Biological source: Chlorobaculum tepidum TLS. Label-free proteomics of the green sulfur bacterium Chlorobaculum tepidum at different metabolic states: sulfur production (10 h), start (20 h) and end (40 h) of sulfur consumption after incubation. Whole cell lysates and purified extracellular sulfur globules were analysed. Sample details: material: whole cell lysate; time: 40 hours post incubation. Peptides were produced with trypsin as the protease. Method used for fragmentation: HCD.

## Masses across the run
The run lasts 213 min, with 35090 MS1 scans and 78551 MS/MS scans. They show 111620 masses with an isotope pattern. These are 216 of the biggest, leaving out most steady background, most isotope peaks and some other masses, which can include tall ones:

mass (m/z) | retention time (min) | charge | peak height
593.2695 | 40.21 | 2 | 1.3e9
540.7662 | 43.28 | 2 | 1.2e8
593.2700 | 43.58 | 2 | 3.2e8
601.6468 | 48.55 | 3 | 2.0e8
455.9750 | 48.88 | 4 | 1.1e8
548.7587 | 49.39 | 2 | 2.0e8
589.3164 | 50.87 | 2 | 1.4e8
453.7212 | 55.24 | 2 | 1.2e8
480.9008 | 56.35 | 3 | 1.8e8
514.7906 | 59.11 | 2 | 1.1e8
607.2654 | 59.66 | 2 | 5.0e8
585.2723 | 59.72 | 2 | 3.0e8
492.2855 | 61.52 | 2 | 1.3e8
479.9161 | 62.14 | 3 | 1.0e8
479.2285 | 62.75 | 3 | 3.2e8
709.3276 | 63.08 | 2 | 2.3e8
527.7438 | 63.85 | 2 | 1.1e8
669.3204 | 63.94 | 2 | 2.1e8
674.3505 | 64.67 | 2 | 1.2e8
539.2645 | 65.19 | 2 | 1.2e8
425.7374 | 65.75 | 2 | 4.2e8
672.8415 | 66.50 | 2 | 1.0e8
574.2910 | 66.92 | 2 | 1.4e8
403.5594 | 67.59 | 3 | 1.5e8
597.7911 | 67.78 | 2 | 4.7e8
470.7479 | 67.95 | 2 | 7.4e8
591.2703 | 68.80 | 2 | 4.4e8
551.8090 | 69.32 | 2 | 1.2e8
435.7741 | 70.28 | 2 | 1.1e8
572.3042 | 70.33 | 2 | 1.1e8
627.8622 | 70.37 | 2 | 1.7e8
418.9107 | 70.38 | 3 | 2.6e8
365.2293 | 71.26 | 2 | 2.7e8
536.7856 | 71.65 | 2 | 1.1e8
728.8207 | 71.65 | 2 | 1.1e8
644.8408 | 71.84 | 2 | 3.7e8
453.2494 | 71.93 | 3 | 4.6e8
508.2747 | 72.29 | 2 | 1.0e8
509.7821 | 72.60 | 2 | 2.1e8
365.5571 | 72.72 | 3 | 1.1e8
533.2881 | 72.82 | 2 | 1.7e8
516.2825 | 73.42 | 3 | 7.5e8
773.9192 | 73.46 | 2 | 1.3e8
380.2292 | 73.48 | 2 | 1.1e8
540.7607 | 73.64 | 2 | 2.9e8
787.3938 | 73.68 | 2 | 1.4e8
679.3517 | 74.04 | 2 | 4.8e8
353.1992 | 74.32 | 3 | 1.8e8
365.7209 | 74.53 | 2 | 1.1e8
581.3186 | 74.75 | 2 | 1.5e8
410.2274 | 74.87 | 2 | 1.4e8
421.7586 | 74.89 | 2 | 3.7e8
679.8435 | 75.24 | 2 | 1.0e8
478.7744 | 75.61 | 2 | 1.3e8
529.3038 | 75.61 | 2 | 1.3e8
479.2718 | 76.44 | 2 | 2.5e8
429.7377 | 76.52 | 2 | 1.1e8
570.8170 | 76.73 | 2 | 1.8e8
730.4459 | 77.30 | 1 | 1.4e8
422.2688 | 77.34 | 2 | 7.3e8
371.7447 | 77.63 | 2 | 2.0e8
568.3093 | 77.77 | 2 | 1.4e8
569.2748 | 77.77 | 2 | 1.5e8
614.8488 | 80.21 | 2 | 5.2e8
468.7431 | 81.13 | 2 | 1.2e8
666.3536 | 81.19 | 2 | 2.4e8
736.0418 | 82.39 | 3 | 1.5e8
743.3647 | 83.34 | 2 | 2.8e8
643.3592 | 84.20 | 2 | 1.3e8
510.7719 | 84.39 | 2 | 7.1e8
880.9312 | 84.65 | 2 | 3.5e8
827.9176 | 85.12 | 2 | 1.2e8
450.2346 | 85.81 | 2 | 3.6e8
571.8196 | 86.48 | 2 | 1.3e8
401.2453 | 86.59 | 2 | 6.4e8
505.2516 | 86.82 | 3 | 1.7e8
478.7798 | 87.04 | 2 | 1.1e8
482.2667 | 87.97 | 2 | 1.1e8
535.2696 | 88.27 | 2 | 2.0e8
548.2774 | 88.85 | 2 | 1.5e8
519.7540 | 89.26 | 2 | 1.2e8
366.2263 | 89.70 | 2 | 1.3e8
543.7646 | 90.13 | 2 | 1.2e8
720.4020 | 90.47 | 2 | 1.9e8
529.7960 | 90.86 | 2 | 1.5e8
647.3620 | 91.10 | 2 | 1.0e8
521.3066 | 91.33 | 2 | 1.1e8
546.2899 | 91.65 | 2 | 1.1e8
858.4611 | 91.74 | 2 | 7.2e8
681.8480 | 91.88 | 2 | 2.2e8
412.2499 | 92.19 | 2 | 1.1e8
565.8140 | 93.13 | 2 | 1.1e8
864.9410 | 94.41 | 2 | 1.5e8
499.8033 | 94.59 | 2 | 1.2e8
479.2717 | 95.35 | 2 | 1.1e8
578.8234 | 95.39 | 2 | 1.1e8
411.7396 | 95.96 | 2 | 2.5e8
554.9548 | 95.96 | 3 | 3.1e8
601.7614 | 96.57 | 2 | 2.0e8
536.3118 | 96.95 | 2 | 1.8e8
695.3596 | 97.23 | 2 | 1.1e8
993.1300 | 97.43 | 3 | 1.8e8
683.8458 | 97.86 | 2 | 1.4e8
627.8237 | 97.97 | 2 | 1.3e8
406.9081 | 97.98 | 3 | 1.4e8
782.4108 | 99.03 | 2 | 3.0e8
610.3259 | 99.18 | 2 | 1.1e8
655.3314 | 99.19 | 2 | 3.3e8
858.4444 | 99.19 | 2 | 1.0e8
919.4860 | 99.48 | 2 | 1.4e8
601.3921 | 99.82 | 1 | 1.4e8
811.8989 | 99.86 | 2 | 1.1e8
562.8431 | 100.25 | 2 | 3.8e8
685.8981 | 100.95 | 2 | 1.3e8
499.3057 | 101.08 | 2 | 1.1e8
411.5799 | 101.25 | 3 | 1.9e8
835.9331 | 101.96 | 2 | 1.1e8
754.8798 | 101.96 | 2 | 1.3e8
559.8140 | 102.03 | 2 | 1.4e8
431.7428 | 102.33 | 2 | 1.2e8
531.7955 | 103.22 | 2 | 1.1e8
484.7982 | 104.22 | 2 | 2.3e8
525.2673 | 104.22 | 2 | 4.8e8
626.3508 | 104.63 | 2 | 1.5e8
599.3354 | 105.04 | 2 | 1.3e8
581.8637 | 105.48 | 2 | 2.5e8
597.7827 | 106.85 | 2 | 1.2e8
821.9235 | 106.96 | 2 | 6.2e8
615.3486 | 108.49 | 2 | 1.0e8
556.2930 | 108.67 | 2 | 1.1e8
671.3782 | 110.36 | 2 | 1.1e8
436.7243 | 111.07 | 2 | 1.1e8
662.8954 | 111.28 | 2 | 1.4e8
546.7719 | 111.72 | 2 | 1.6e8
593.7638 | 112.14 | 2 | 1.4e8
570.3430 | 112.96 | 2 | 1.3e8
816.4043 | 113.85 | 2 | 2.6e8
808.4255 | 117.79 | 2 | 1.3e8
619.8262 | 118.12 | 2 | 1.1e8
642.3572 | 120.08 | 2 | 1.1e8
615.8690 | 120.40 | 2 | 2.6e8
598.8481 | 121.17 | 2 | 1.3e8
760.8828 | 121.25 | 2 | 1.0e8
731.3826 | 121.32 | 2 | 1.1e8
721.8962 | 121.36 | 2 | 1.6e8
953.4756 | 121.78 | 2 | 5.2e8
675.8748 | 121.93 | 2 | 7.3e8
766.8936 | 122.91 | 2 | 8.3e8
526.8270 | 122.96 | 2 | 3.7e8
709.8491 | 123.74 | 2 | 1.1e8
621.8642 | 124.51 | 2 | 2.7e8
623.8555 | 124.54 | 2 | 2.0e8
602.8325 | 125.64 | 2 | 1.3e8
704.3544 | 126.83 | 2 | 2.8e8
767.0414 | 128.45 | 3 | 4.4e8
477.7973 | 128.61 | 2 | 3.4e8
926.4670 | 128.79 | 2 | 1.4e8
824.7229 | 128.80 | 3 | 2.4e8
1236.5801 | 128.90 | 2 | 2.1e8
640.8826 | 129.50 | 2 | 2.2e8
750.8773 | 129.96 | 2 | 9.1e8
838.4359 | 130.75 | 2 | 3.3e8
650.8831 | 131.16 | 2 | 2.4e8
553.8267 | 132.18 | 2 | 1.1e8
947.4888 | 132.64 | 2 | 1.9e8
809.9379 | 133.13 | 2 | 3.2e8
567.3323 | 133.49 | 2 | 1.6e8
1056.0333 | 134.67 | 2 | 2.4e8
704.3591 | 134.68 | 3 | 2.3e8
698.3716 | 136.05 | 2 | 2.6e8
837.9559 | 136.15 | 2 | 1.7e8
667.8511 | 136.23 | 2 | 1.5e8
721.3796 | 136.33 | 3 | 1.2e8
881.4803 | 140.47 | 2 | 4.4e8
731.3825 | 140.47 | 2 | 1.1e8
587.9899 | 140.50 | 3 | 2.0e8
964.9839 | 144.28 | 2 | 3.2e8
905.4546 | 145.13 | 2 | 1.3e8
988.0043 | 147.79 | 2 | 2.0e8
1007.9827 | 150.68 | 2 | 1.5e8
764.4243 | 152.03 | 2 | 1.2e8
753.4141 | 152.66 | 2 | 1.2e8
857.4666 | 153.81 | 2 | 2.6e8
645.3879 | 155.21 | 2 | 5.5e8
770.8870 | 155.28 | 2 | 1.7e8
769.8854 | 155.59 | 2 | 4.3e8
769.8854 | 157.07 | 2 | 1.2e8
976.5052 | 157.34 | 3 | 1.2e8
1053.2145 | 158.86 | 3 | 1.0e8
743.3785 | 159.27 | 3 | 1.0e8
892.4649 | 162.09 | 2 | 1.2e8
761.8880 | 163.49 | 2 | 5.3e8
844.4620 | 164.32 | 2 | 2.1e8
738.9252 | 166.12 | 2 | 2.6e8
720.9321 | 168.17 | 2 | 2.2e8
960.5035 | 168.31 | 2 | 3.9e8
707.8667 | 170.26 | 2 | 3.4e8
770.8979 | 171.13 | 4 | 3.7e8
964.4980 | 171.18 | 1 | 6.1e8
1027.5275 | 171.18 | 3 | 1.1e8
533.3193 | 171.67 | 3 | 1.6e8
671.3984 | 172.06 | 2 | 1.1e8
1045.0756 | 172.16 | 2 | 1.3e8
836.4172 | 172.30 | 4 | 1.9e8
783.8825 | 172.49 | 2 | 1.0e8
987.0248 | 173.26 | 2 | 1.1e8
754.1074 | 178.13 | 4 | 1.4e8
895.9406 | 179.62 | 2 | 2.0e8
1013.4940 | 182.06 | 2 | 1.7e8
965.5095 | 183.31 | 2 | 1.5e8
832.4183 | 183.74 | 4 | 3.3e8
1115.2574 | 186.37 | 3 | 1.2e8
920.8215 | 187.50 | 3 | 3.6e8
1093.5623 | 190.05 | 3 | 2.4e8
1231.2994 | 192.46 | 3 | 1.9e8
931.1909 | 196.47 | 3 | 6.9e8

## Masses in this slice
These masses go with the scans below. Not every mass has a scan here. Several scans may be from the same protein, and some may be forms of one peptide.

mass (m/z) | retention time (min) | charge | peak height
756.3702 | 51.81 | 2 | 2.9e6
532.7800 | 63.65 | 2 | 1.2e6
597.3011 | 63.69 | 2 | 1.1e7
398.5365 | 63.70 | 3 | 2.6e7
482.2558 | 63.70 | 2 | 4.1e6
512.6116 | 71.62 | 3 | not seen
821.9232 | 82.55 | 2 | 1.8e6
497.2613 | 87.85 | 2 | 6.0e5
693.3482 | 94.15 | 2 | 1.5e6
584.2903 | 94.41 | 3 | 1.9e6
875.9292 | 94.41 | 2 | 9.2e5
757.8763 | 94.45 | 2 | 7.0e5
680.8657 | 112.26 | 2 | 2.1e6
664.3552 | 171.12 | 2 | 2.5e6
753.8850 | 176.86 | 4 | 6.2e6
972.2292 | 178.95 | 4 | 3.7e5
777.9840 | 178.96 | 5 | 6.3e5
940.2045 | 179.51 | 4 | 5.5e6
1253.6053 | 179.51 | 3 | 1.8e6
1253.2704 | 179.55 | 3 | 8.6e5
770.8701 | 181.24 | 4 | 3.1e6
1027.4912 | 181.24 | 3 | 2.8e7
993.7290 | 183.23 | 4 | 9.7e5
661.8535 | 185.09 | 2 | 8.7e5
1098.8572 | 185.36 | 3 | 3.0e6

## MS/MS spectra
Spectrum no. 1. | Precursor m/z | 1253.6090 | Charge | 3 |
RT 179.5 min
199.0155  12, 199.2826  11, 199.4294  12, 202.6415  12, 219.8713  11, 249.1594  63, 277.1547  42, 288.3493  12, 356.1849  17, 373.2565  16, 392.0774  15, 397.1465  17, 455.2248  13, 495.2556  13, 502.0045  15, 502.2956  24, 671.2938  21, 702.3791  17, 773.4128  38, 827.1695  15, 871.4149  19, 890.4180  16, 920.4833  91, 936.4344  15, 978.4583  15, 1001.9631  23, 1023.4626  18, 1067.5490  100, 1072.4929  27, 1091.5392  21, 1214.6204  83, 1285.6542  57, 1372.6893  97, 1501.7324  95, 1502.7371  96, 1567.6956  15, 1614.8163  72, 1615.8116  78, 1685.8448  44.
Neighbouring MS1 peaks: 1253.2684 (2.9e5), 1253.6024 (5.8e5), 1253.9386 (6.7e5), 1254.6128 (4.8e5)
Peak identities: {"373.2565": "y3 +VVR", "502.2956": "y4 +E", "702.3791": "y6 +AE", "773.4128": "y7 +A", "920.4833": "y8 +F", "1067.5490": "y9 +F", "1214.6204": "y10 +F", "1285.6542": "y11 +A", "1372.6893": "y12 +S", "1501.7324": "y13 +E", "1614.8163": "y14 +I", "1685.8448": "y15 +A", "277.1547": "b2 +LY", "978.4583": "b9", "1091.5392": "b10 +I", "1072.4929": "b21^2+", "871.4149": "b17-17^2+", "249.1594": "a2", "397.1465": "HGSD internal", "1502.7371": "y13 isotope", "1615.8116": "y14 isotope"}
ID: LYADSKGENIIHGSDSAENAAIESAFFFAAEEVVR selected as M+1
Probability correct: 90%

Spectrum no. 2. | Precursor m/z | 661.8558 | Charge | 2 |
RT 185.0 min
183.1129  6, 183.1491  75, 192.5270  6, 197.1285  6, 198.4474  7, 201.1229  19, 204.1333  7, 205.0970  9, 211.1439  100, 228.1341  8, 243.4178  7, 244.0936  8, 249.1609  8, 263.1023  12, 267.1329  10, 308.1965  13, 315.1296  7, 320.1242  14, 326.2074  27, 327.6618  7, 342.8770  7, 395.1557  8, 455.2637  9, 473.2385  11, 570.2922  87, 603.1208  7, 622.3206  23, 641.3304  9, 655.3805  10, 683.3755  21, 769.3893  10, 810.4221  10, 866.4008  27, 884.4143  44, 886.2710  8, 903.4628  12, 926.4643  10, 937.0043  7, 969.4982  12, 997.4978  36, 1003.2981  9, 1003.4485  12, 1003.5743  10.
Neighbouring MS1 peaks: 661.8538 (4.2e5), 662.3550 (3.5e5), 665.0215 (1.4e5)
Peak identities: {"326.2074": "y3 +PLP", "244.0936": "b2 +QD", "315.1296": "b3 +A", "622.3206": "b6 +PPL", "769.3893": "b7 +F", "884.4143": "b8 +D", "997.4978": "b9 +I", "211.1439": "y2-18", "308.1965": "y3-18", "683.3755": "y6-18", "395.1557": "b4-17", "866.4008": "b8-18", "969.4982": "a9", "455.2637": "PPLF internal", "473.2385": "PLFD internal", "570.2922": "PPLFD internal"}
ID: QDAPPLFDIPLP
Probability correct: 99%

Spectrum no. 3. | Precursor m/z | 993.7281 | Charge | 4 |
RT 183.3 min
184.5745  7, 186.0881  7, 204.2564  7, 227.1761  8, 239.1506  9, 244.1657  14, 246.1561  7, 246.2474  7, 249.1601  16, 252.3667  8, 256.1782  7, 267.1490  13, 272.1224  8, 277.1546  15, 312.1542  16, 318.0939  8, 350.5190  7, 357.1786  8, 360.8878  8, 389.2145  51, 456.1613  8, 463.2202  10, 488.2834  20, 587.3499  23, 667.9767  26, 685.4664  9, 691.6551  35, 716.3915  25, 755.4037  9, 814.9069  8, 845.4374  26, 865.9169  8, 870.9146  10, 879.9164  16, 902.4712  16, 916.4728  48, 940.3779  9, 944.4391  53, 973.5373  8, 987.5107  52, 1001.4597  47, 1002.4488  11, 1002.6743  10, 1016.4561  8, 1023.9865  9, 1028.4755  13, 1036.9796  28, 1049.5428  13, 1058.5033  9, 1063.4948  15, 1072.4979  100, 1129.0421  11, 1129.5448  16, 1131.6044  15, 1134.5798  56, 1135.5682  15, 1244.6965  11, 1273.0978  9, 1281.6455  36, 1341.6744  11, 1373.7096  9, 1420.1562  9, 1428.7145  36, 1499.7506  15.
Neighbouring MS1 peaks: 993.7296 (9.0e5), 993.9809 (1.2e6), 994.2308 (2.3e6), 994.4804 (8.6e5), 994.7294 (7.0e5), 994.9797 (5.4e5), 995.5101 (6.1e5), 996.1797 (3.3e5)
Peak identities: {"389.2145": "y3 +RVD", "488.2834": "y4 +V", "587.3499": "y5 +V", "716.3915": "y6 +E", "845.4374": "y7 +E", "916.4728": "y8 +A", "987.5107": "y9 +A", "1134.5798": "y10 +F", "1281.6455": "y11 +F", "1428.7145": "y12 +F", "1499.7506": "y13 +A", "277.1546": "b2 +LY", "463.2202": "b4 +AD", "1341.6744": "b12", "879.9164": "b17^2+", "944.4391": "b18^2+ +E", "1001.4597": "b19^2+ +N", "667.9767": "b19^3+", "1036.9796": "b20^2+ +A", "691.6551": "b20^3+", "1072.4979": "b21^2+ +A", "1129.0421": "b22^2+ +I", "870.9146": "b17-18^2+", "1028.4755": "b20-17^2+", "1063.4948": "b21-18^2+", "249.1601": "a2", "186.0881": "NA internal", "227.1761": "II internal", "256.1782": "VR internal", "272.1224": "AAE internal", "357.1786": "ENI internal", "1129.5448": "b22^2+ isotope"}
ID: LYADSKGENIIHGSDSAENAAIESAFFFAAEEVVRVD
Probability correct: 99%

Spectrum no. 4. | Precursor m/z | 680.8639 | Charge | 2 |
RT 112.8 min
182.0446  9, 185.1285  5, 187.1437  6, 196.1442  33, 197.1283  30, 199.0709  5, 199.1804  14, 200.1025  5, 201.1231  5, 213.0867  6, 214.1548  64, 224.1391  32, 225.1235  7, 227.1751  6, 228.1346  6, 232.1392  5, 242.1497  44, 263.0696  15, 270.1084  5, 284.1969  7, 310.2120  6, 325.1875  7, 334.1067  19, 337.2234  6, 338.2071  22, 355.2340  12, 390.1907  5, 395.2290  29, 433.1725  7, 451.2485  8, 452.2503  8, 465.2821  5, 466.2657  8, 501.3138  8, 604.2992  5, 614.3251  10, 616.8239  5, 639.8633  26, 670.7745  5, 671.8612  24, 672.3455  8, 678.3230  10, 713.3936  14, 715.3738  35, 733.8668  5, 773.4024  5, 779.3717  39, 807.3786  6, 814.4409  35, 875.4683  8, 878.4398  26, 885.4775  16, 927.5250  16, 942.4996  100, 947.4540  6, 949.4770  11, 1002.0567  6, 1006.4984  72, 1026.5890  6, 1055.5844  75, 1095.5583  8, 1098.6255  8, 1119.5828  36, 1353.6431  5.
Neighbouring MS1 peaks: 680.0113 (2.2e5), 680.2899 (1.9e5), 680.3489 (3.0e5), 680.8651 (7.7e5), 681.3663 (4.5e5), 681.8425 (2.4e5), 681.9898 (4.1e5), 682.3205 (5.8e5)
Peak identities: {"678.3230": "y5", "779.3717": "y6 +T", "390.1907": "y6^2+", "878.4398": "y7 +V", "949.4770": "y8 +A", "1006.4984": "y9 +G", "1119.5828": "y10 +I", "242.1497": "b2 +QL", "355.2340": "b3 +I", "614.3251": "y5-64", "715.3738": "y6-64", "885.4775": "y8-64", "942.4996": "y9-64", "1055.5844": "y10-64", "224.1391": "b2-18", "225.1235": "b2-17", "337.2234": "b3-18", "338.2071": "b3-17", "395.2290": "b4-17", "465.2821": "b5-18", "466.2657": "b5-17", "214.1548": "a2", "671.8612": "parent-18^2+", "199.1804": "LI-28 internal", "201.1231": "VT internal", "227.1751": "LI internal", "228.1346": "GAV internal", "284.1969": "LIG internal"}
ID: QLIGAVTNM[+15.9949]IER
Probability correct: 99%
Likely also present: DM[+15.9949]AVLTPDGLVGR (2+), giving y2 232.1392, b2 263.0696, b3 334.1067, b4 433.1725, y5 501.3138, y7 713.3936, y8 814.4409, y9 927.5250, y10 1026.5890

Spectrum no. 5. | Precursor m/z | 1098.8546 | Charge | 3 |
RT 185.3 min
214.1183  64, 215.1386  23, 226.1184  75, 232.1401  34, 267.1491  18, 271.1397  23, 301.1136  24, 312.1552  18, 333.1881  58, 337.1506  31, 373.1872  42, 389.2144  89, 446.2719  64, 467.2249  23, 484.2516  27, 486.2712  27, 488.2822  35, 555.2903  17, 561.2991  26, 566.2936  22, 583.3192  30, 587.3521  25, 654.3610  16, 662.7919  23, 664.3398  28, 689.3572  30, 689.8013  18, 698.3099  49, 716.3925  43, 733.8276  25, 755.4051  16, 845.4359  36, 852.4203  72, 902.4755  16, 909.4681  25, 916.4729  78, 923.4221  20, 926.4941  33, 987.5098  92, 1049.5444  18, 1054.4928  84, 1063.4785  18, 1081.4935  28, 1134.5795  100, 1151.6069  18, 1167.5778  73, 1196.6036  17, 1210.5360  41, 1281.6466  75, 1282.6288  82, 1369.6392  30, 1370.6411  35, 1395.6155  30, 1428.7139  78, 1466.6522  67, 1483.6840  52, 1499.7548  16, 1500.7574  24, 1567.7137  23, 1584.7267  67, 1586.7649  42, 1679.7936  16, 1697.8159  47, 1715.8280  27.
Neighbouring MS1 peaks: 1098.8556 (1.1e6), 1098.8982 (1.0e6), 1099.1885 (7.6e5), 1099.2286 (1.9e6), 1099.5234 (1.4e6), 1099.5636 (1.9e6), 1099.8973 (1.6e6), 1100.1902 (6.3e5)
Against scan 3, the neutral mass is about 677.34 Da lighter. Recurring here: scan 3's y6, y7, y8, y9, y10, y11, y12 and y13. Moved by the same mass, divided by the ion's charge: scan 3's b12 to 664.3398 (b6 here), b19^2+ to 662.7919 (b13^2+ here), b20^2+ to 698.3099 (b14^2+ here), b21^2+ to 733.8276 (b15^2+ here).
Peak identities: {"389.2144": "y3 +RVD", "488.2822": "y4 +V", "587.3521": "y5 +V", "716.3925": "y6 +E", "845.4359": "y7 +E", "916.4729": "y8 +A", "987.5098": "y9 +A", "1134.5795": "y10 +F", "1281.6466": "y11 +F", "1428.7139": "y12 +F", "1499.7548": "y13 +A", "1715.8280": "y15 +ES", "301.1136": "b3 +GEN", "664.3398": "b6 +IIH", "923.4221": "b9 +GSD", "1081.4935": "b11 +SA", "1210.5360": "b12 +E", "662.7919": "b13^2+ +N", "1395.6155": "b14 +A", "698.3099": "b14^2+", "1466.6522": "b15 +A", "733.8276": "b15^2+", "1697.8159": "y15-18", "1063.4785": "b11-18", "689.8013": "b14-17^2+", "1500.7574": "y13 isotope"}
ID: GENIIHGSDSAENAAIESAFFFAAEEVVRVD
Probability correct: 99%

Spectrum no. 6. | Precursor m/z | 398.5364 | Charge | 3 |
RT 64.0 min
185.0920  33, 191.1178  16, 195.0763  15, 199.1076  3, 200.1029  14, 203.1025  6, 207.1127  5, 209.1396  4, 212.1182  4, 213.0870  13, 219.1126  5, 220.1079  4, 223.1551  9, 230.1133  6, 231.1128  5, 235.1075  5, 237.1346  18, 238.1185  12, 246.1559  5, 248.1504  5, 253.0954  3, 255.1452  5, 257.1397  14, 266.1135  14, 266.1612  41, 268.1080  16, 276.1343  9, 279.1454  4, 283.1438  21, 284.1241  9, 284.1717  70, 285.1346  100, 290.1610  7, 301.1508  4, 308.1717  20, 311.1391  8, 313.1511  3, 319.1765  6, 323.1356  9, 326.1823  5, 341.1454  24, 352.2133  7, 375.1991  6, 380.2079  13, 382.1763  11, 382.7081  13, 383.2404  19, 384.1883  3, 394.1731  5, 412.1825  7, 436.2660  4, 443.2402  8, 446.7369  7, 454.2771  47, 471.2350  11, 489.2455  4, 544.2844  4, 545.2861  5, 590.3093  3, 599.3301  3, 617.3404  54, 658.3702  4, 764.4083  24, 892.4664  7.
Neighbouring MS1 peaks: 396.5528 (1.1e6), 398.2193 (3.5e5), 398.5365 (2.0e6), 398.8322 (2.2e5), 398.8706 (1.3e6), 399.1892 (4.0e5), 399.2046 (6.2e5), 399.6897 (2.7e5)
Peak identities: {"284.1717": "y2 +HK", "383.2404": "y3 +V", "454.2771": "y4 +A", "617.3404": "y5 +Y", "764.4083": "y6 +F", "382.7081": "y6^2+", "892.4664": "y8 +GA", "446.7369": "y8^2+", "266.1612": "y2-18", "436.2660": "y4-18", "213.0870": "b2-18", "284.1241": "b3-18", "341.1454": "b4-18", "412.1825": "b5-18", "203.1025": "a2", "200.1029": "AGA internal", "230.1133": "TAG internal", "276.1343": "GAF internal", "301.1508": "TAGA internal", "308.1717": "AVH internal", "382.1763": "AFY internal", "471.2350": "YAVH internal"}
ID: ETAGAFYAVHK
Probability correct: 99%

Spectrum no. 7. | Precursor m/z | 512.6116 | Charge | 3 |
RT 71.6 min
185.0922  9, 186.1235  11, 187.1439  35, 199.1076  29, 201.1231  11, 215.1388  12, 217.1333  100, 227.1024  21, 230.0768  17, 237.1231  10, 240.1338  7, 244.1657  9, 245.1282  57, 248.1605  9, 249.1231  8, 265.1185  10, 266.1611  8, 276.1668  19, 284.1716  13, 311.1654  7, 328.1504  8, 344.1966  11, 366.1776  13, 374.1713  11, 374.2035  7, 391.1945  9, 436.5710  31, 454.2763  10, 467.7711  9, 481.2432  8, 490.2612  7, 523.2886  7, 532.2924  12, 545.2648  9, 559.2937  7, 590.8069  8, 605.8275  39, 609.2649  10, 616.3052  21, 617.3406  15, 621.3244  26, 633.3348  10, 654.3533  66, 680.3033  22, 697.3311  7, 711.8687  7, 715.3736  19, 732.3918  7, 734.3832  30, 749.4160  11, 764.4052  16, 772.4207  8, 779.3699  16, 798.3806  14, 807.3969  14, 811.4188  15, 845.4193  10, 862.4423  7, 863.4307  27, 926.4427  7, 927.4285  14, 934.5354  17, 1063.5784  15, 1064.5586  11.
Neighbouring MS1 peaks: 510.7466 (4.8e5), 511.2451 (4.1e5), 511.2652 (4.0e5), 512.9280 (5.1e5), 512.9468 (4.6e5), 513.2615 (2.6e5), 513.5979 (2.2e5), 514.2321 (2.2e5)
Relative to scan 6, the neutral mass is about 342.23 Da heavier. Shared peaks include that scan's y2, y4, y5 and y6.
Peak identities: {"284.1716": "y2 +HK", "454.2763": "y4 +AV", "617.3406": "y5 +Y", "764.4052": "y6 +F", "1064.5586": "y10", "711.8687": "y13^2+ +TKE", "215.1388": "b2 +LT", "772.4207": "b8", "266.1611": "y2-18", "187.1439": "a2"}
ID: LTKETAGAFYAVHK
Probability correct: 90%

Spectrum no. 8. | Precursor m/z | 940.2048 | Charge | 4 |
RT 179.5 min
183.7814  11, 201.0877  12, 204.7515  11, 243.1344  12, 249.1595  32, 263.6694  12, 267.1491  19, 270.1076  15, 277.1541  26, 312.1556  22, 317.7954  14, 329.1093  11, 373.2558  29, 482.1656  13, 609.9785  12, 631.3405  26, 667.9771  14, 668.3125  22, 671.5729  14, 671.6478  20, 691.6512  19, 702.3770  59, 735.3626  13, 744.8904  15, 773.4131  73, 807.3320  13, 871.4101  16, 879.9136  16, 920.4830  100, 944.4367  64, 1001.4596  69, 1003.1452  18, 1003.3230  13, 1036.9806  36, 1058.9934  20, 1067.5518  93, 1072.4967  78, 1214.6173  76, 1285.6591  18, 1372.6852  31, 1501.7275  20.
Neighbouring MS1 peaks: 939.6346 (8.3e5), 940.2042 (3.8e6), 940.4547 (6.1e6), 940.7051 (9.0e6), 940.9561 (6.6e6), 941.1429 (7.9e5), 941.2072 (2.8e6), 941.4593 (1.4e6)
Compared with scan 3, this peptide measures about 214.09 Da lighter. Recurring here: scan 3's b2, b17^2+, b18^2+, b19^2+, b19^3+, b20^2+, b20^3+ and b21^2+. Shifted by that mass: scan 3's y5 to 373.2558 (y3 here), y7 to 631.3405 (y5 here), y8 to 702.3770 (y6 here), y9 to 773.4131 (y7 here), y10 to 920.4830 (y8 here).
Peak identities: {"373.2558": "y3 +VVR", "631.3405": "y5 +EE", "702.3770": "y6 +A", "773.4131": "y7 +A", "920.4830": "y8 +F", "1067.5518": "y9 +F", "1214.6173": "y10 +F", "1285.6591": "y11 +A", "1372.6852": "y12 +S", "1501.7275": "y13 +E", "277.1541": "b2 +LY", "735.3626": "b7", "879.9136": "b17^2+", "944.4367": "b18^2+ +E", "1001.4596": "b19^2+ +N", "667.9771": "b19^3+", "1036.9806": "b20^2+ +A", "691.6512": "b20^3+", "1072.4967": "b21^2+ +A", "871.4101": "b17-17^2+", "249.1595": "a2", "201.0877": "AE internal", "243.1344": "IE internal", "668.3125": "b19^3+ isotope"}
ID: LYADSKGENIIHGSDSAENAAIESAFFFAAEEVVR
Probability correct: 99%

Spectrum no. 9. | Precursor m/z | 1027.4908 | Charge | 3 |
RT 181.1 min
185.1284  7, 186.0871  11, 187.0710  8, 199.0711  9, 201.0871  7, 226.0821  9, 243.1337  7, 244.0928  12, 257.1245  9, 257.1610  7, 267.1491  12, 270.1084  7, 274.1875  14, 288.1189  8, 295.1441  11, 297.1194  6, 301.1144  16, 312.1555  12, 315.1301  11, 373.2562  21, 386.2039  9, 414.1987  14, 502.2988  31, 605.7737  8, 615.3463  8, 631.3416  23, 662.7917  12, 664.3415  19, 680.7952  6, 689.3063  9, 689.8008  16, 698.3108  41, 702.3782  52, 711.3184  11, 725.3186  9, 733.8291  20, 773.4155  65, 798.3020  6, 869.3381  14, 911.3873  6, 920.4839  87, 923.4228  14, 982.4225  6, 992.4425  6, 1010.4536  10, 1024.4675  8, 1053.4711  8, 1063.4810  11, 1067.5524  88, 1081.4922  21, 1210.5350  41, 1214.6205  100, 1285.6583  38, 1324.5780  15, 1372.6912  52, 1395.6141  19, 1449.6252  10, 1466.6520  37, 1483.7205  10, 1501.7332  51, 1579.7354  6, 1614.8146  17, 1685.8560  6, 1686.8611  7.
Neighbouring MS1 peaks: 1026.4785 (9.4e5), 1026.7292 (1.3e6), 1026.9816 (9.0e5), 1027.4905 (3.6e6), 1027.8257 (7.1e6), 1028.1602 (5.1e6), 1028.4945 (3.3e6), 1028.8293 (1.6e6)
Compared with scan 5, this peptide measures about 214.09 Da lighter. Recurring here: scan 5's b9, b11, b12, b13^2+, b14, b14^2+, b15 and b15^2+. Shifted by that mass: that scan's y4 to 274.1875 (y2 here), y5 to 373.2562 (y3 here), y6 to 502.2988 (y4 here), y7 to 631.3416 (y5 here), y8 to 702.3782 (y6 here).
Peak identities: {"274.1875": "y2 +VR", "373.2562": "y3 +V", "502.2988": "y4 +E", "631.3416": "y5 +E", "702.3782": "y6 +A", "773.4155": "y7 +A", "920.4839": "y8 +F", "1067.5524": "y9 +F", "1214.6205": "y10 +F", "1285.6583": "y11 +A", "1372.6912": "y12 +S", "1501.7332": "y13 +E", "1614.8146": "y14 +I", "1685.8560": "y15 +A", "187.0710": "b2 +GE", "301.1144": "b3 +N", "414.1987": "b4 +I", "664.3415": "b6 +IH", "923.4228": "b9 +GSD", "1010.4536": "b10 +S", "1081.4922": "b11 +A", "1210.5350": "b12 +E", "605.7737": "b12^2+", "1324.5780": "b13 +N", "662.7917": "b13^2+", "1395.6141": "b14 +A", "698.3108": "b14^2+", "1466.6520": "b15 +A", "733.8291": "b15^2+", "1579.7354": "b16 +I", "257.1610": "y2-17", "1483.7205": "y13-18", "992.4425": "b10-18", "1063.4810": "b11-18", "689.3063": "b14-18^2+", "689.8008": "b14-17^2+", "1449.6252": "b15-17", "725.3186": "b15-17^2+", "386.2039": "a4", "185.1284": "AI internal", "186.0871": "NA internal", "201.0871": "AE internal", "226.0821": "EN-18 internal", "243.1337": "IE internal", "244.0928": "EN internal", "257.1245": "NAA internal", "267.1491": "FF-28 internal", "270.1084": "SAE-18 internal", "288.1189": "SAE internal", "295.1441": "FF internal", "297.1194": "AEN-18 internal", "315.1301": "AEN internal", "1686.8611": "y15 isotope"}
ID: GENIIHGSDSAENAAIESAFFFAAEEVVR
Probability correct: 99%

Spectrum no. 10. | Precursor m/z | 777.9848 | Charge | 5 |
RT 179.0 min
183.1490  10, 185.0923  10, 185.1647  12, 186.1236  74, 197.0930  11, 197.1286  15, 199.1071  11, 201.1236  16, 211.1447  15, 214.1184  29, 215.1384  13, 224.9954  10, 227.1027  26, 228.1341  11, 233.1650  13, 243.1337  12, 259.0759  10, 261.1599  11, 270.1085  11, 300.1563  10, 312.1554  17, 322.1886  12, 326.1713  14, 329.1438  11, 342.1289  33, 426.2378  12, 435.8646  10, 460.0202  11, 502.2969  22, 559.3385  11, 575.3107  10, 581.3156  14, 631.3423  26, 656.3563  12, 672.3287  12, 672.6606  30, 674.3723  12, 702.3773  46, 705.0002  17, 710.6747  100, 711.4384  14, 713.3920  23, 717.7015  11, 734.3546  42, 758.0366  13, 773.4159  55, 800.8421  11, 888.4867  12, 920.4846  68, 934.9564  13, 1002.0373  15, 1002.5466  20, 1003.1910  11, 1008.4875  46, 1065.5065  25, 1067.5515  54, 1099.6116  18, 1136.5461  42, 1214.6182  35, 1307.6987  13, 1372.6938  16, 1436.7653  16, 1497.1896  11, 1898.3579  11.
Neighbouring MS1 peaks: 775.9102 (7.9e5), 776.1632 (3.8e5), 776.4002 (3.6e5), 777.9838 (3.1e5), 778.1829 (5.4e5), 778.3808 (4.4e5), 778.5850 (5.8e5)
Against scan 8, the neutral mass is about 128.10 Da heavier. Shared peaks include that scan's y5, y6, y7, y8, y9, y10 and y12. Shifted by that mass, divided by the ion's charge: that scan's b18^2+ to 1008.4875 (b19^2+ here), b19^2+ to 1065.5065 (b20^2+ here), b19^3+ to 710.6747 (b20^3+ here), b20^3+ to 734.3546 (b21^3+ here), b21^2+ to 1136.5461 (b22^2+ here).
Peak identities: {"502.2969": "y4", "631.3423": "y5 +E", "702.3773": "y6 +A", "773.4159": "y7 +A", "920.4846": "y8 +F", "1067.5515": "y9 +F", "1214.6182": "y10 +F", "1372.6938": "y12 +SA", "1008.4875": "b19^2+", "672.6606": "b19^3+", "1065.5065": "b20^2+ +N", "710.6747": "b20^3+", "734.3546": "b21^3+ +A", "1136.5461": "b22^2+ +A", "758.0366": "b22^3+", "934.9564": "b18-18^2+", "186.1236": "KG internal", "215.1384": "IE-28 internal", "228.1341": "NI internal", "243.1337": "IE internal"}
ID: KLYADSKGENIIHGSDSAENAAIESAFFFAAEEVVR
Probability correct: 90%

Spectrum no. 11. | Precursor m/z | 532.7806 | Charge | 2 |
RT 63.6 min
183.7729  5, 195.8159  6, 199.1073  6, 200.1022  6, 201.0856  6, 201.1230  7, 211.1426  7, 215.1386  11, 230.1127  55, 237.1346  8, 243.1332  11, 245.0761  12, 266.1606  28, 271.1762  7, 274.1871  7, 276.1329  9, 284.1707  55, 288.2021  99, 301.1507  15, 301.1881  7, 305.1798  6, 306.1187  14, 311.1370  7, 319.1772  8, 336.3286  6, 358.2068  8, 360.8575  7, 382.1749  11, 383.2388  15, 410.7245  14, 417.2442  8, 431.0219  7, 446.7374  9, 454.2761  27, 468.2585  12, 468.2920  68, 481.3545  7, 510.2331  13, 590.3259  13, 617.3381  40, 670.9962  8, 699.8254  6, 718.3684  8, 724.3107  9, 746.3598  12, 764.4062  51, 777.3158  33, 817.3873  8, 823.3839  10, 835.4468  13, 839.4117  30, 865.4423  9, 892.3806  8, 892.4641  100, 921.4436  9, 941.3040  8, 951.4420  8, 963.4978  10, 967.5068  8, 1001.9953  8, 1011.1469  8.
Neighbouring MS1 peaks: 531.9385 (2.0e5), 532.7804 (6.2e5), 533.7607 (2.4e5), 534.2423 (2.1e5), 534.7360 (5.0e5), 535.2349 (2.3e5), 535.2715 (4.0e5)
Compared with scan 6, the neutral mass is about 129.04 Da lighter. The peaks in common include scan 6's y2, y3, y4, y5, y6, y8 and y8^2+.
Peak identities: {"284.1707": "y2 +HK", "383.2388": "y3 +V", "454.2761": "y4 +A", "617.3381": "y5 +Y", "764.4062": "y6 +F", "835.4468": "y7 +A", "892.4641": "y8 +G", "446.7374": "y8^2+", "963.4978": "y9 +A", "230.1127": "b3 +TAG", "301.1507": "b4 +A", "266.1606": "y2-18", "200.1022": "AGA internal", "276.1329": "GAF internal", "382.1749": "AFY internal"}
ID: TAGAFYAVHK
Probability correct: 99%

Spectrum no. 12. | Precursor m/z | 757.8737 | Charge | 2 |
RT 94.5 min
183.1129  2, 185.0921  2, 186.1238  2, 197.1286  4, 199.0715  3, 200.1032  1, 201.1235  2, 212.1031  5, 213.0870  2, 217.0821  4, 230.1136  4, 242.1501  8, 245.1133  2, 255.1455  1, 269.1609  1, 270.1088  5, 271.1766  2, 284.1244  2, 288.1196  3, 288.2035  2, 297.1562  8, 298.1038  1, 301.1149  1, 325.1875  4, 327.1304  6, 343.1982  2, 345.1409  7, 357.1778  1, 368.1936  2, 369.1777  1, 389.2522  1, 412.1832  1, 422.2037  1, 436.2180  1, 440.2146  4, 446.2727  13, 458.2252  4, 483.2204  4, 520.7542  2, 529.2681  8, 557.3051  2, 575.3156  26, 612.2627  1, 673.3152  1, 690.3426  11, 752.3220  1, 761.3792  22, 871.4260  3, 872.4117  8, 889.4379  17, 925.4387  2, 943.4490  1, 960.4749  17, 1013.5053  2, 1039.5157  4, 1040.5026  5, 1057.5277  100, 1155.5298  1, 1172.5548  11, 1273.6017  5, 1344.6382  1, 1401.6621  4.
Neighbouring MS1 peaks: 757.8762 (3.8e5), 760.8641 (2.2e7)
Peak identities: {"288.2035": "y2 +IR", "389.2522": "y3 +T", "446.2727": "y4 +G", "575.3156": "y5 +E", "690.3426": "y6 +D", "761.3792": "y7 +A", "889.4379": "y8 +Q", "960.4749": "y9 +A", "1057.5277": "y10 +P", "529.2681": "y10^2+", "1172.5548": "y11 +D", "1273.6017": "y12 +T", "1344.6382": "y13 +A", "1401.6621": "y14 +G", "242.1501": "b3 +IGA", "343.1982": "b4 +T", "458.2252": "b5 +D", "271.1766": "y2-17", "557.3051": "y5-18", "673.3152": "y6-17", "871.4260": "y8-18", "872.4117": "y8-17", "436.2180": "y8-18^2+", "943.4490": "y9-17", "1039.5157": "y10-18", "1040.5026": "y10-17", "520.7542": "y10-17^2+", "1155.5298": "y11-17", "325.1875": "b4-18", "440.2146": "b5-18", "185.0921": "DP-28 internal", "199.0715": "TD-18 internal", "200.1032": "AQ internal", "212.1031": "GAT-18 internal", "213.0870": "DP internal", "217.0821": "TD internal", "230.1136": "GAT internal", "270.1088": "ATD-18 internal", "284.1244": "DPA internal", "288.1196": "ATD internal", "297.1562": "PAQ internal", "345.1409": "GATD internal", "368.1936": "PAQA internal", "412.1832": "DPAQ internal", "483.2204": "PAQAD internal", "612.2627": "PAQADE internal"}
ID: IGATDPAQADEGTIR
Probability correct: 99%

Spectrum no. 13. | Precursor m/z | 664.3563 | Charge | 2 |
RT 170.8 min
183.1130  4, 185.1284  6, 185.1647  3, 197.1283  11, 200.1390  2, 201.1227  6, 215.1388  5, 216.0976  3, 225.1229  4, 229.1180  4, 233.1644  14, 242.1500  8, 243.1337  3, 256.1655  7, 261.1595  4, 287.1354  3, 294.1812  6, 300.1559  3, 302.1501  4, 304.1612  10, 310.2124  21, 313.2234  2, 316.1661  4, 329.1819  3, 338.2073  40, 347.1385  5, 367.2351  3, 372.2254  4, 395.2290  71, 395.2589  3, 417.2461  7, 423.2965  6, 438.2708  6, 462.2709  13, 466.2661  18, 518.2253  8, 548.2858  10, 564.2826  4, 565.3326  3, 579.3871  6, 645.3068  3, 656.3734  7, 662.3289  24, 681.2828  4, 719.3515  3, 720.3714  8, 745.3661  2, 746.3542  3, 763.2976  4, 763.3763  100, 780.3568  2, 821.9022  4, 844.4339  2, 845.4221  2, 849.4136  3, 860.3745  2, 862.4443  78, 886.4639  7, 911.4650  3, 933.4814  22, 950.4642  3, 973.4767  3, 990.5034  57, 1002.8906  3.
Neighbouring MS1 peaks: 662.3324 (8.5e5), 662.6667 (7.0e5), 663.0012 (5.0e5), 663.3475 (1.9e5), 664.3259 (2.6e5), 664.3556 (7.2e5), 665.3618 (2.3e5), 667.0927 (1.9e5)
Peak identities: {"304.1612": "y2 +ER", "417.2461": "y3 +I", "548.2858": "y4 +M", "662.3289": "y5 +N", "763.3763": "y6 +T", "862.4443": "y7 +V", "933.4814": "y8 +A", "990.5034": "y9 +G", "225.1229": "b2 +[-17.0265]-QL", "338.2073": "b3 +I", "395.2290": "b4 +G", "466.2661": "b5 +A", "565.3326": "b6 +V", "911.4650": "b9 +TNM", "287.1354": "y2-17", "645.3068": "y5-17", "745.3661": "y6-18", "746.3542": "y6-17", "844.4339": "y7-18", "845.4221": "y7-17", "973.4767": "y9-17", "197.1283": "a2", "310.2124": "a3", "367.2351": "a4", "438.2708": "a5", "183.1130": "VT-18 internal", "201.1227": "VT internal", "215.1388": "IE-28 internal", "216.0976": "TN internal", "242.1500": "IGA internal", "243.1337": "IE internal", "329.1819": "GAVT internal", "347.1385": "TNM internal"}
ID: [-17.0265]-QLIGAVTNMIER
Probability correct: 99%

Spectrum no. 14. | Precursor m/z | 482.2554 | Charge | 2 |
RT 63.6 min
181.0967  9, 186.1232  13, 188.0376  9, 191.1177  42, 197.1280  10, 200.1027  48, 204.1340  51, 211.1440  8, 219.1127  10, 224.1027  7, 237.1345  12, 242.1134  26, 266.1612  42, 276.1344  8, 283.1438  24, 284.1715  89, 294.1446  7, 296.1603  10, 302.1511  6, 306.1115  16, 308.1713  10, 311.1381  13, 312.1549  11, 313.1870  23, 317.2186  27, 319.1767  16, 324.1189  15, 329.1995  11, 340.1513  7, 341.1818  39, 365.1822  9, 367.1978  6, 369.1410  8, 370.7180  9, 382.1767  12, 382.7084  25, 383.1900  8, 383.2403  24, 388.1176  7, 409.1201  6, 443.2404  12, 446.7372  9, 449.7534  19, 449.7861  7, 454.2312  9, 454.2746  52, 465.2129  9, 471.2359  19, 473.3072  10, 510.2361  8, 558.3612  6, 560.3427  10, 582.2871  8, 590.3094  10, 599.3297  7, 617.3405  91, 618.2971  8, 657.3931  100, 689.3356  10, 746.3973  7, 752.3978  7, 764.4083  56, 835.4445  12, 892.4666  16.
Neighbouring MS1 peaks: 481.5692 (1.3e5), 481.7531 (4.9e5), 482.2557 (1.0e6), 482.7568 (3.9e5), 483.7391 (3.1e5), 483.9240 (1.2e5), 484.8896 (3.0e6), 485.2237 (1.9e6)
Against scan 11, this peptide measures about 101.05 Da lighter. Shared peaks include scan 11's y2, y3, y4, y5, y6, y7, y8 and y8^2+. Moved by the same mass: that scan's b4 to 200.1027 (b3 here).
Peak identities: {"284.1715": "y2 +HK", "383.2403": "y3 +V", "454.2746": "y4 +A", "617.3405": "y5 +Y", "764.4083": "y6 +F", "382.7084": "y6^2+", "835.4445": "y7 +A", "892.4666": "y8 +G", "446.7372": "y8^2+", "200.1027": "b3 +AGA", "510.2361": "b5 +FY", "266.1612": "y2-18", "276.1344": "GAF internal", "308.1713": "AVH internal", "382.1767": "AFY internal", "471.2359": "YAVH internal"}
ID: AGAFYAVHK
Probability correct: 99%

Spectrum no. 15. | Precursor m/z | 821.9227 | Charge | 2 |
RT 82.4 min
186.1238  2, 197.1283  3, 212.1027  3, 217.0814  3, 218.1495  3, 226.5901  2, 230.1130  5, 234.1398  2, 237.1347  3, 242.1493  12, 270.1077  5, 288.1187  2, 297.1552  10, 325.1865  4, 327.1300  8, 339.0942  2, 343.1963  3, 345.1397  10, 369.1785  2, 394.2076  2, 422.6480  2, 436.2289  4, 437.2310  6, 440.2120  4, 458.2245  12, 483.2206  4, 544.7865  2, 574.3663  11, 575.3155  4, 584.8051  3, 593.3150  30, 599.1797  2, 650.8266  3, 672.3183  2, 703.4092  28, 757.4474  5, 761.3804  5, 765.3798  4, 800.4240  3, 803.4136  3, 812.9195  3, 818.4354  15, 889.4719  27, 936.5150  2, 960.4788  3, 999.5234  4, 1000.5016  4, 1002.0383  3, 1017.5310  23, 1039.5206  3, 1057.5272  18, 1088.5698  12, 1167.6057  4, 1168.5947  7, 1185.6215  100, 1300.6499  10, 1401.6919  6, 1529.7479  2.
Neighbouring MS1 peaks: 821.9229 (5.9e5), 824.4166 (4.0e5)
Against scan 12, this peptide measures about 128.10 Da heavier. Shared peaks include that scan's b3, b4 and b5. Shifted by that mass: that scan's y4 to 574.3663 (y5 here), y5 to 703.4092 (y6 here), y6 to 818.4354 (y7 here), y7 to 889.4719 (y8 here), y8 to 1017.5310 (y9 here).
Peak identities: {"574.3663": "y5", "703.4092": "y6 +E", "818.4354": "y7 +D", "889.4719": "y8 +A", "1017.5310": "y9 +Q", "1088.5698": "y10 +A", "544.7865": "y10^2+", "1185.6215": "y11 +P", "593.3150": "y11^2+", "1300.6499": "y12 +D", "650.8266": "y12^2+", "1401.6919": "y13 +T", "1529.7479": "y15 +GA", "765.3798": "y15^2+", "242.1493": "b3 +IGA", "343.1963": "b4 +T", "458.2245": "b5 +D", "800.4240": "y7-18", "999.5234": "y9-18", "1000.5016": "y9-17", "1167.6057": "y11-18", "1168.5947": "y11-17", "584.8051": "y11-17^2+", "325.1865": "b4-18", "440.2120": "b5-18", "812.9195": "parent-18^2+", "212.1027": "GAT-18 internal", "217.0814": "TD internal", "230.1130": "GAT internal", "270.1077": "ATD-18 internal", "288.1187": "ATD internal", "297.1552": "PAQ internal", "345.1397": "GATD internal", "483.2206": "PAQAD internal"}
ID: IGATDPAQADEGTIRK
Probability correct: 99%

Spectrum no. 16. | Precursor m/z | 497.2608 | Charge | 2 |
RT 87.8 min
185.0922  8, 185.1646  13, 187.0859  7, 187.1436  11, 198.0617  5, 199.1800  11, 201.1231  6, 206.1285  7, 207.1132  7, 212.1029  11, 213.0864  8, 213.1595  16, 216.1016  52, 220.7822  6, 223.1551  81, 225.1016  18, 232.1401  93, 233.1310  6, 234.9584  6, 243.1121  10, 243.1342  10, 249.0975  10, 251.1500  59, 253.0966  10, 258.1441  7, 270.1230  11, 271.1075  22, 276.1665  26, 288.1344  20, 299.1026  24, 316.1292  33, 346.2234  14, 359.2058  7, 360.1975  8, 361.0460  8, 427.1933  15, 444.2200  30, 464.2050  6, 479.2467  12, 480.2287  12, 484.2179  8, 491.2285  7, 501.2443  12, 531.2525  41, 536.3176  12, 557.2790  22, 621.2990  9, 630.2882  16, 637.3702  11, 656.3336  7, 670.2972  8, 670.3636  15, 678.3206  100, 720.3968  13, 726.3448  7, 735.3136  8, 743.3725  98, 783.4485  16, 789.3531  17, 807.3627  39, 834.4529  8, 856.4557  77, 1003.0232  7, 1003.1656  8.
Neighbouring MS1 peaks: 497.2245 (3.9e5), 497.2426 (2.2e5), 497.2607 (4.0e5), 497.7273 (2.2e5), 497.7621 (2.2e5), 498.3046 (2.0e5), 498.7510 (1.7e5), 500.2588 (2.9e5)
Peak identities: {"501.2443": "y3 +YYR", "630.2882": "y4 +E", "743.3725": "y5 +L", "856.4557": "y6 +L", "251.1500": "b2 +HL", "656.3336": "b5 +LEY", "484.2179": "y3-17", "726.3448": "y5-17", "346.2234": "b3-18", "223.1551": "a2"}
ID: HLLEYYR
Probability correct: 99%
Likely also present: WEFSPDGR (2+), giving y2 232.1401, b2 316.1292, y4 444.2200, y5 531.2525, y6 678.3206, y7 807.3627

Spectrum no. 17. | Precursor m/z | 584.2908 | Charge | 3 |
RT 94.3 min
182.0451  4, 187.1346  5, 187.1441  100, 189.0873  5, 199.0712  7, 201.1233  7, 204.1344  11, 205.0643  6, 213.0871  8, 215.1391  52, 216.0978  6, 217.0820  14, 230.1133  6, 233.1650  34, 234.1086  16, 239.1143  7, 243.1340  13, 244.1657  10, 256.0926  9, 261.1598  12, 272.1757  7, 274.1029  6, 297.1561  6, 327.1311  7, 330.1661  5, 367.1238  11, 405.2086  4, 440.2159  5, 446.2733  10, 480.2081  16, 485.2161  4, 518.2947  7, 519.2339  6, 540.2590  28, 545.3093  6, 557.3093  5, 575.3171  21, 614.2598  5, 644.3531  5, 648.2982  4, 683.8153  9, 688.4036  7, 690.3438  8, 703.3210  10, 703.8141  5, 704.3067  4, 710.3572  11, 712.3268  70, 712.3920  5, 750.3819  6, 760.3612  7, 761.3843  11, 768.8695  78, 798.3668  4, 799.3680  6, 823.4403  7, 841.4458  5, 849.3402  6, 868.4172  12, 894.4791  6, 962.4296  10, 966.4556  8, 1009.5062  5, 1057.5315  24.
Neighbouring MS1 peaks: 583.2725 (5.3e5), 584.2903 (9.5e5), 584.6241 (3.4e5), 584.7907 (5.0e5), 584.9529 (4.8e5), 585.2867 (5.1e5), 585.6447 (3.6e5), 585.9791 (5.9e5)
Against scan 12, this peptide measures about 236.12 Da heavier. Shared peaks include that scan's y4, y5, y6, y7 and y10.
Peak identities: {"446.2733": "y4", "575.3171": "y5 +E", "690.3438": "y6 +D", "761.3843": "y7 +A", "1057.5315": "y10 +PAQ", "648.2982": "y12^2+ +TD[+21.9819]", "683.8153": "y13^2+ +A", "712.3268": "y14^2+ +G", "768.8695": "y15^2+ +I", "215.1391": "b2 +TL", "557.3093": "y5-18", "703.3210": "y14-18^2+", "703.8141": "y14-17^2+", "760.3612": "y15-17^2+", "187.1441": "a2", "230.1133": "GAT internal", "297.1561": "PAQ internal", "367.1238": "GATD[+21.9819] internal"}
ID: TLIGATDPAQADEGTIR, carrying a sodium ion in place of a proton (+21.982 Da) at an undetermined site
Probability correct: 90%

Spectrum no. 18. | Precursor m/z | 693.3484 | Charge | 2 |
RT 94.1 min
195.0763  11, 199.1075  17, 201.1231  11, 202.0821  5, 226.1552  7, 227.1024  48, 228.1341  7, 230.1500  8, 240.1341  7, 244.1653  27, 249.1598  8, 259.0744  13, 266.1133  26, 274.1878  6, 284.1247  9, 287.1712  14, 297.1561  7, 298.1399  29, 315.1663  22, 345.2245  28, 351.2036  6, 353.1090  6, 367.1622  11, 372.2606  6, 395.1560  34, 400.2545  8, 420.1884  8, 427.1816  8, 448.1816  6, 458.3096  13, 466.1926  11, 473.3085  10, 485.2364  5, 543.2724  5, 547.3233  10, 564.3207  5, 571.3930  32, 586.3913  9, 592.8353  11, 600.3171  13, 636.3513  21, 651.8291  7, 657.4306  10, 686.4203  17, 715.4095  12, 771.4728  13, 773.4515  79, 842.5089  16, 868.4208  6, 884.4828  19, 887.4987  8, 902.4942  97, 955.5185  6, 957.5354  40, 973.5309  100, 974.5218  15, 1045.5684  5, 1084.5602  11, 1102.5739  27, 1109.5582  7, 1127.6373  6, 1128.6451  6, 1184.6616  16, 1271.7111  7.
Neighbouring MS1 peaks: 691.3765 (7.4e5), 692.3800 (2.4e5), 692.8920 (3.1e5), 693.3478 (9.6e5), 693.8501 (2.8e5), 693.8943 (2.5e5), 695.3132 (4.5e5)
Peak identities: {"274.1878": "y2 +VR", "345.2245": "y3 +A", "458.3096": "y4 +I", "571.3930": "y5 +L", "686.4203": "y6 +D", "773.4515": "y7 +S", "902.4942": "y8 +E", "973.5309": "y9 +A", "1102.5739": "y10 +E", "600.3171": "y11^2+ +P", "284.1247": "b3 +EGP", "884.4828": "y8-18", "955.5185": "y9-18", "1084.5602": "y10-18", "543.2724": "y10-17^2+", "266.1133": "b3-18", "395.1560": "b4-18", "466.1926": "b5-18", "199.1075": "PE-28 internal", "227.1024": "PE internal", "298.1399": "PEA internal", "427.1816": "PEAE internal"}
ID: EGPEAESDLIAVR
Probability correct: 99%

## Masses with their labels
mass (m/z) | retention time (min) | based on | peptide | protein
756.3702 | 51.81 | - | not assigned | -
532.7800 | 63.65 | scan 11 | TAGAFYAVHK | ndk
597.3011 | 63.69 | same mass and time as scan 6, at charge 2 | ETAGAFYAVHK | ndk
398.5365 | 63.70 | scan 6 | ETAGAFYAVHK | ndk
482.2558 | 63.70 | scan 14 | AGAFYAVHK | ndk
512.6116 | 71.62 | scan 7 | LTKETAGAFYAVHK | ndk
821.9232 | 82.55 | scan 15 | IGATDPAQADEGTIRK | ndk
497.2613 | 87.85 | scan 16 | HLLEYYR | Manganese-dependent ADP-ribose/CDP-alcohol diphosphatase (Q8KAR4)
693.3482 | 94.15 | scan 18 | EGPEAESDLIAVR | Manganese-dependent ADP-ribose/CDP-alcohol diphosphatase (Q8KAR4)
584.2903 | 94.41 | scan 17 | TLIGATDPAQADEGTIR + a sodium ion in place of a proton (+21.982 Da) (site open) | ndk
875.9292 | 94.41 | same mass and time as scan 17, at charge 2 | TLIGATDPAQADEGTIR, carrying a sodium ion in place of a proton (+21.982 Da) at an undetermined site | ndk
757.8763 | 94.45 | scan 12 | IGATDPAQADEGTIR | ndk
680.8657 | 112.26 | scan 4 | QLIGAVTNM[+15.9949]IER | ndk
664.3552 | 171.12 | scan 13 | [-17.0265]-QLIGAVTNMIER | ndk
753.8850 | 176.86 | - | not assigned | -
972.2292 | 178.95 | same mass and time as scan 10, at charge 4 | KLYADSKGENIIHGSDSAENAAIESAFFFAAEEVVR | ndk
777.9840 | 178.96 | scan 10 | KLYADSKGENIIHGSDSAENAAIESAFFFAAEEVVR | ndk
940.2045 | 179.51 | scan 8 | LYADSKGENIIHGSDSAENAAIESAFFFAAEEVVR | ndk
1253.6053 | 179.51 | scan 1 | LYADSKGENIIHGSDSAENAAIESAFFFAAEEVVR selected as M+1 | ndk
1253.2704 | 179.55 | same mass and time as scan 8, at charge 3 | LYADSKGENIIHGSDSAENAAIESAFFFAAEEVVR | ndk
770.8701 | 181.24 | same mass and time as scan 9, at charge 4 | GENIIHGSDSAENAAIESAFFFAAEEVVR | ndk
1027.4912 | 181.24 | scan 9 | GENIIHGSDSAENAAIESAFFFAAEEVVR | ndk
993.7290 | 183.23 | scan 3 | LYADSKGENIIHGSDSAENAAIESAFFFAAEEVVRVD | ndk
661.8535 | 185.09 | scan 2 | QDAPPLFDIPLP | Manganese-dependent ADP-ribose/CDP-alcohol diphosphatase (Q8KAR4)
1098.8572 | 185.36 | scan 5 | GENIIHGSDSAENAAIESAFFFAAEEVVRVD | ndk

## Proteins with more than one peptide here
- Scans 1, 3, 4, 5, 6, 7, 8, 9, 10, 11, 12, 13, 14, 15 and 17: 13 peptides of Nucleoside diphosphate kinase (ndk, Q8KAZ6). These scans cover residues 16-27, 40-53 and 86-140 of its 140 residues.
- Scans 2, 16 and 18: 3 peptides of Manganese-dependent ADP-ribose/CDP-alcohol diphosphatase (CT2092, Q8KAR4). These scans cover residues 58-70, 137-143 and 264-275 of its 275 residues.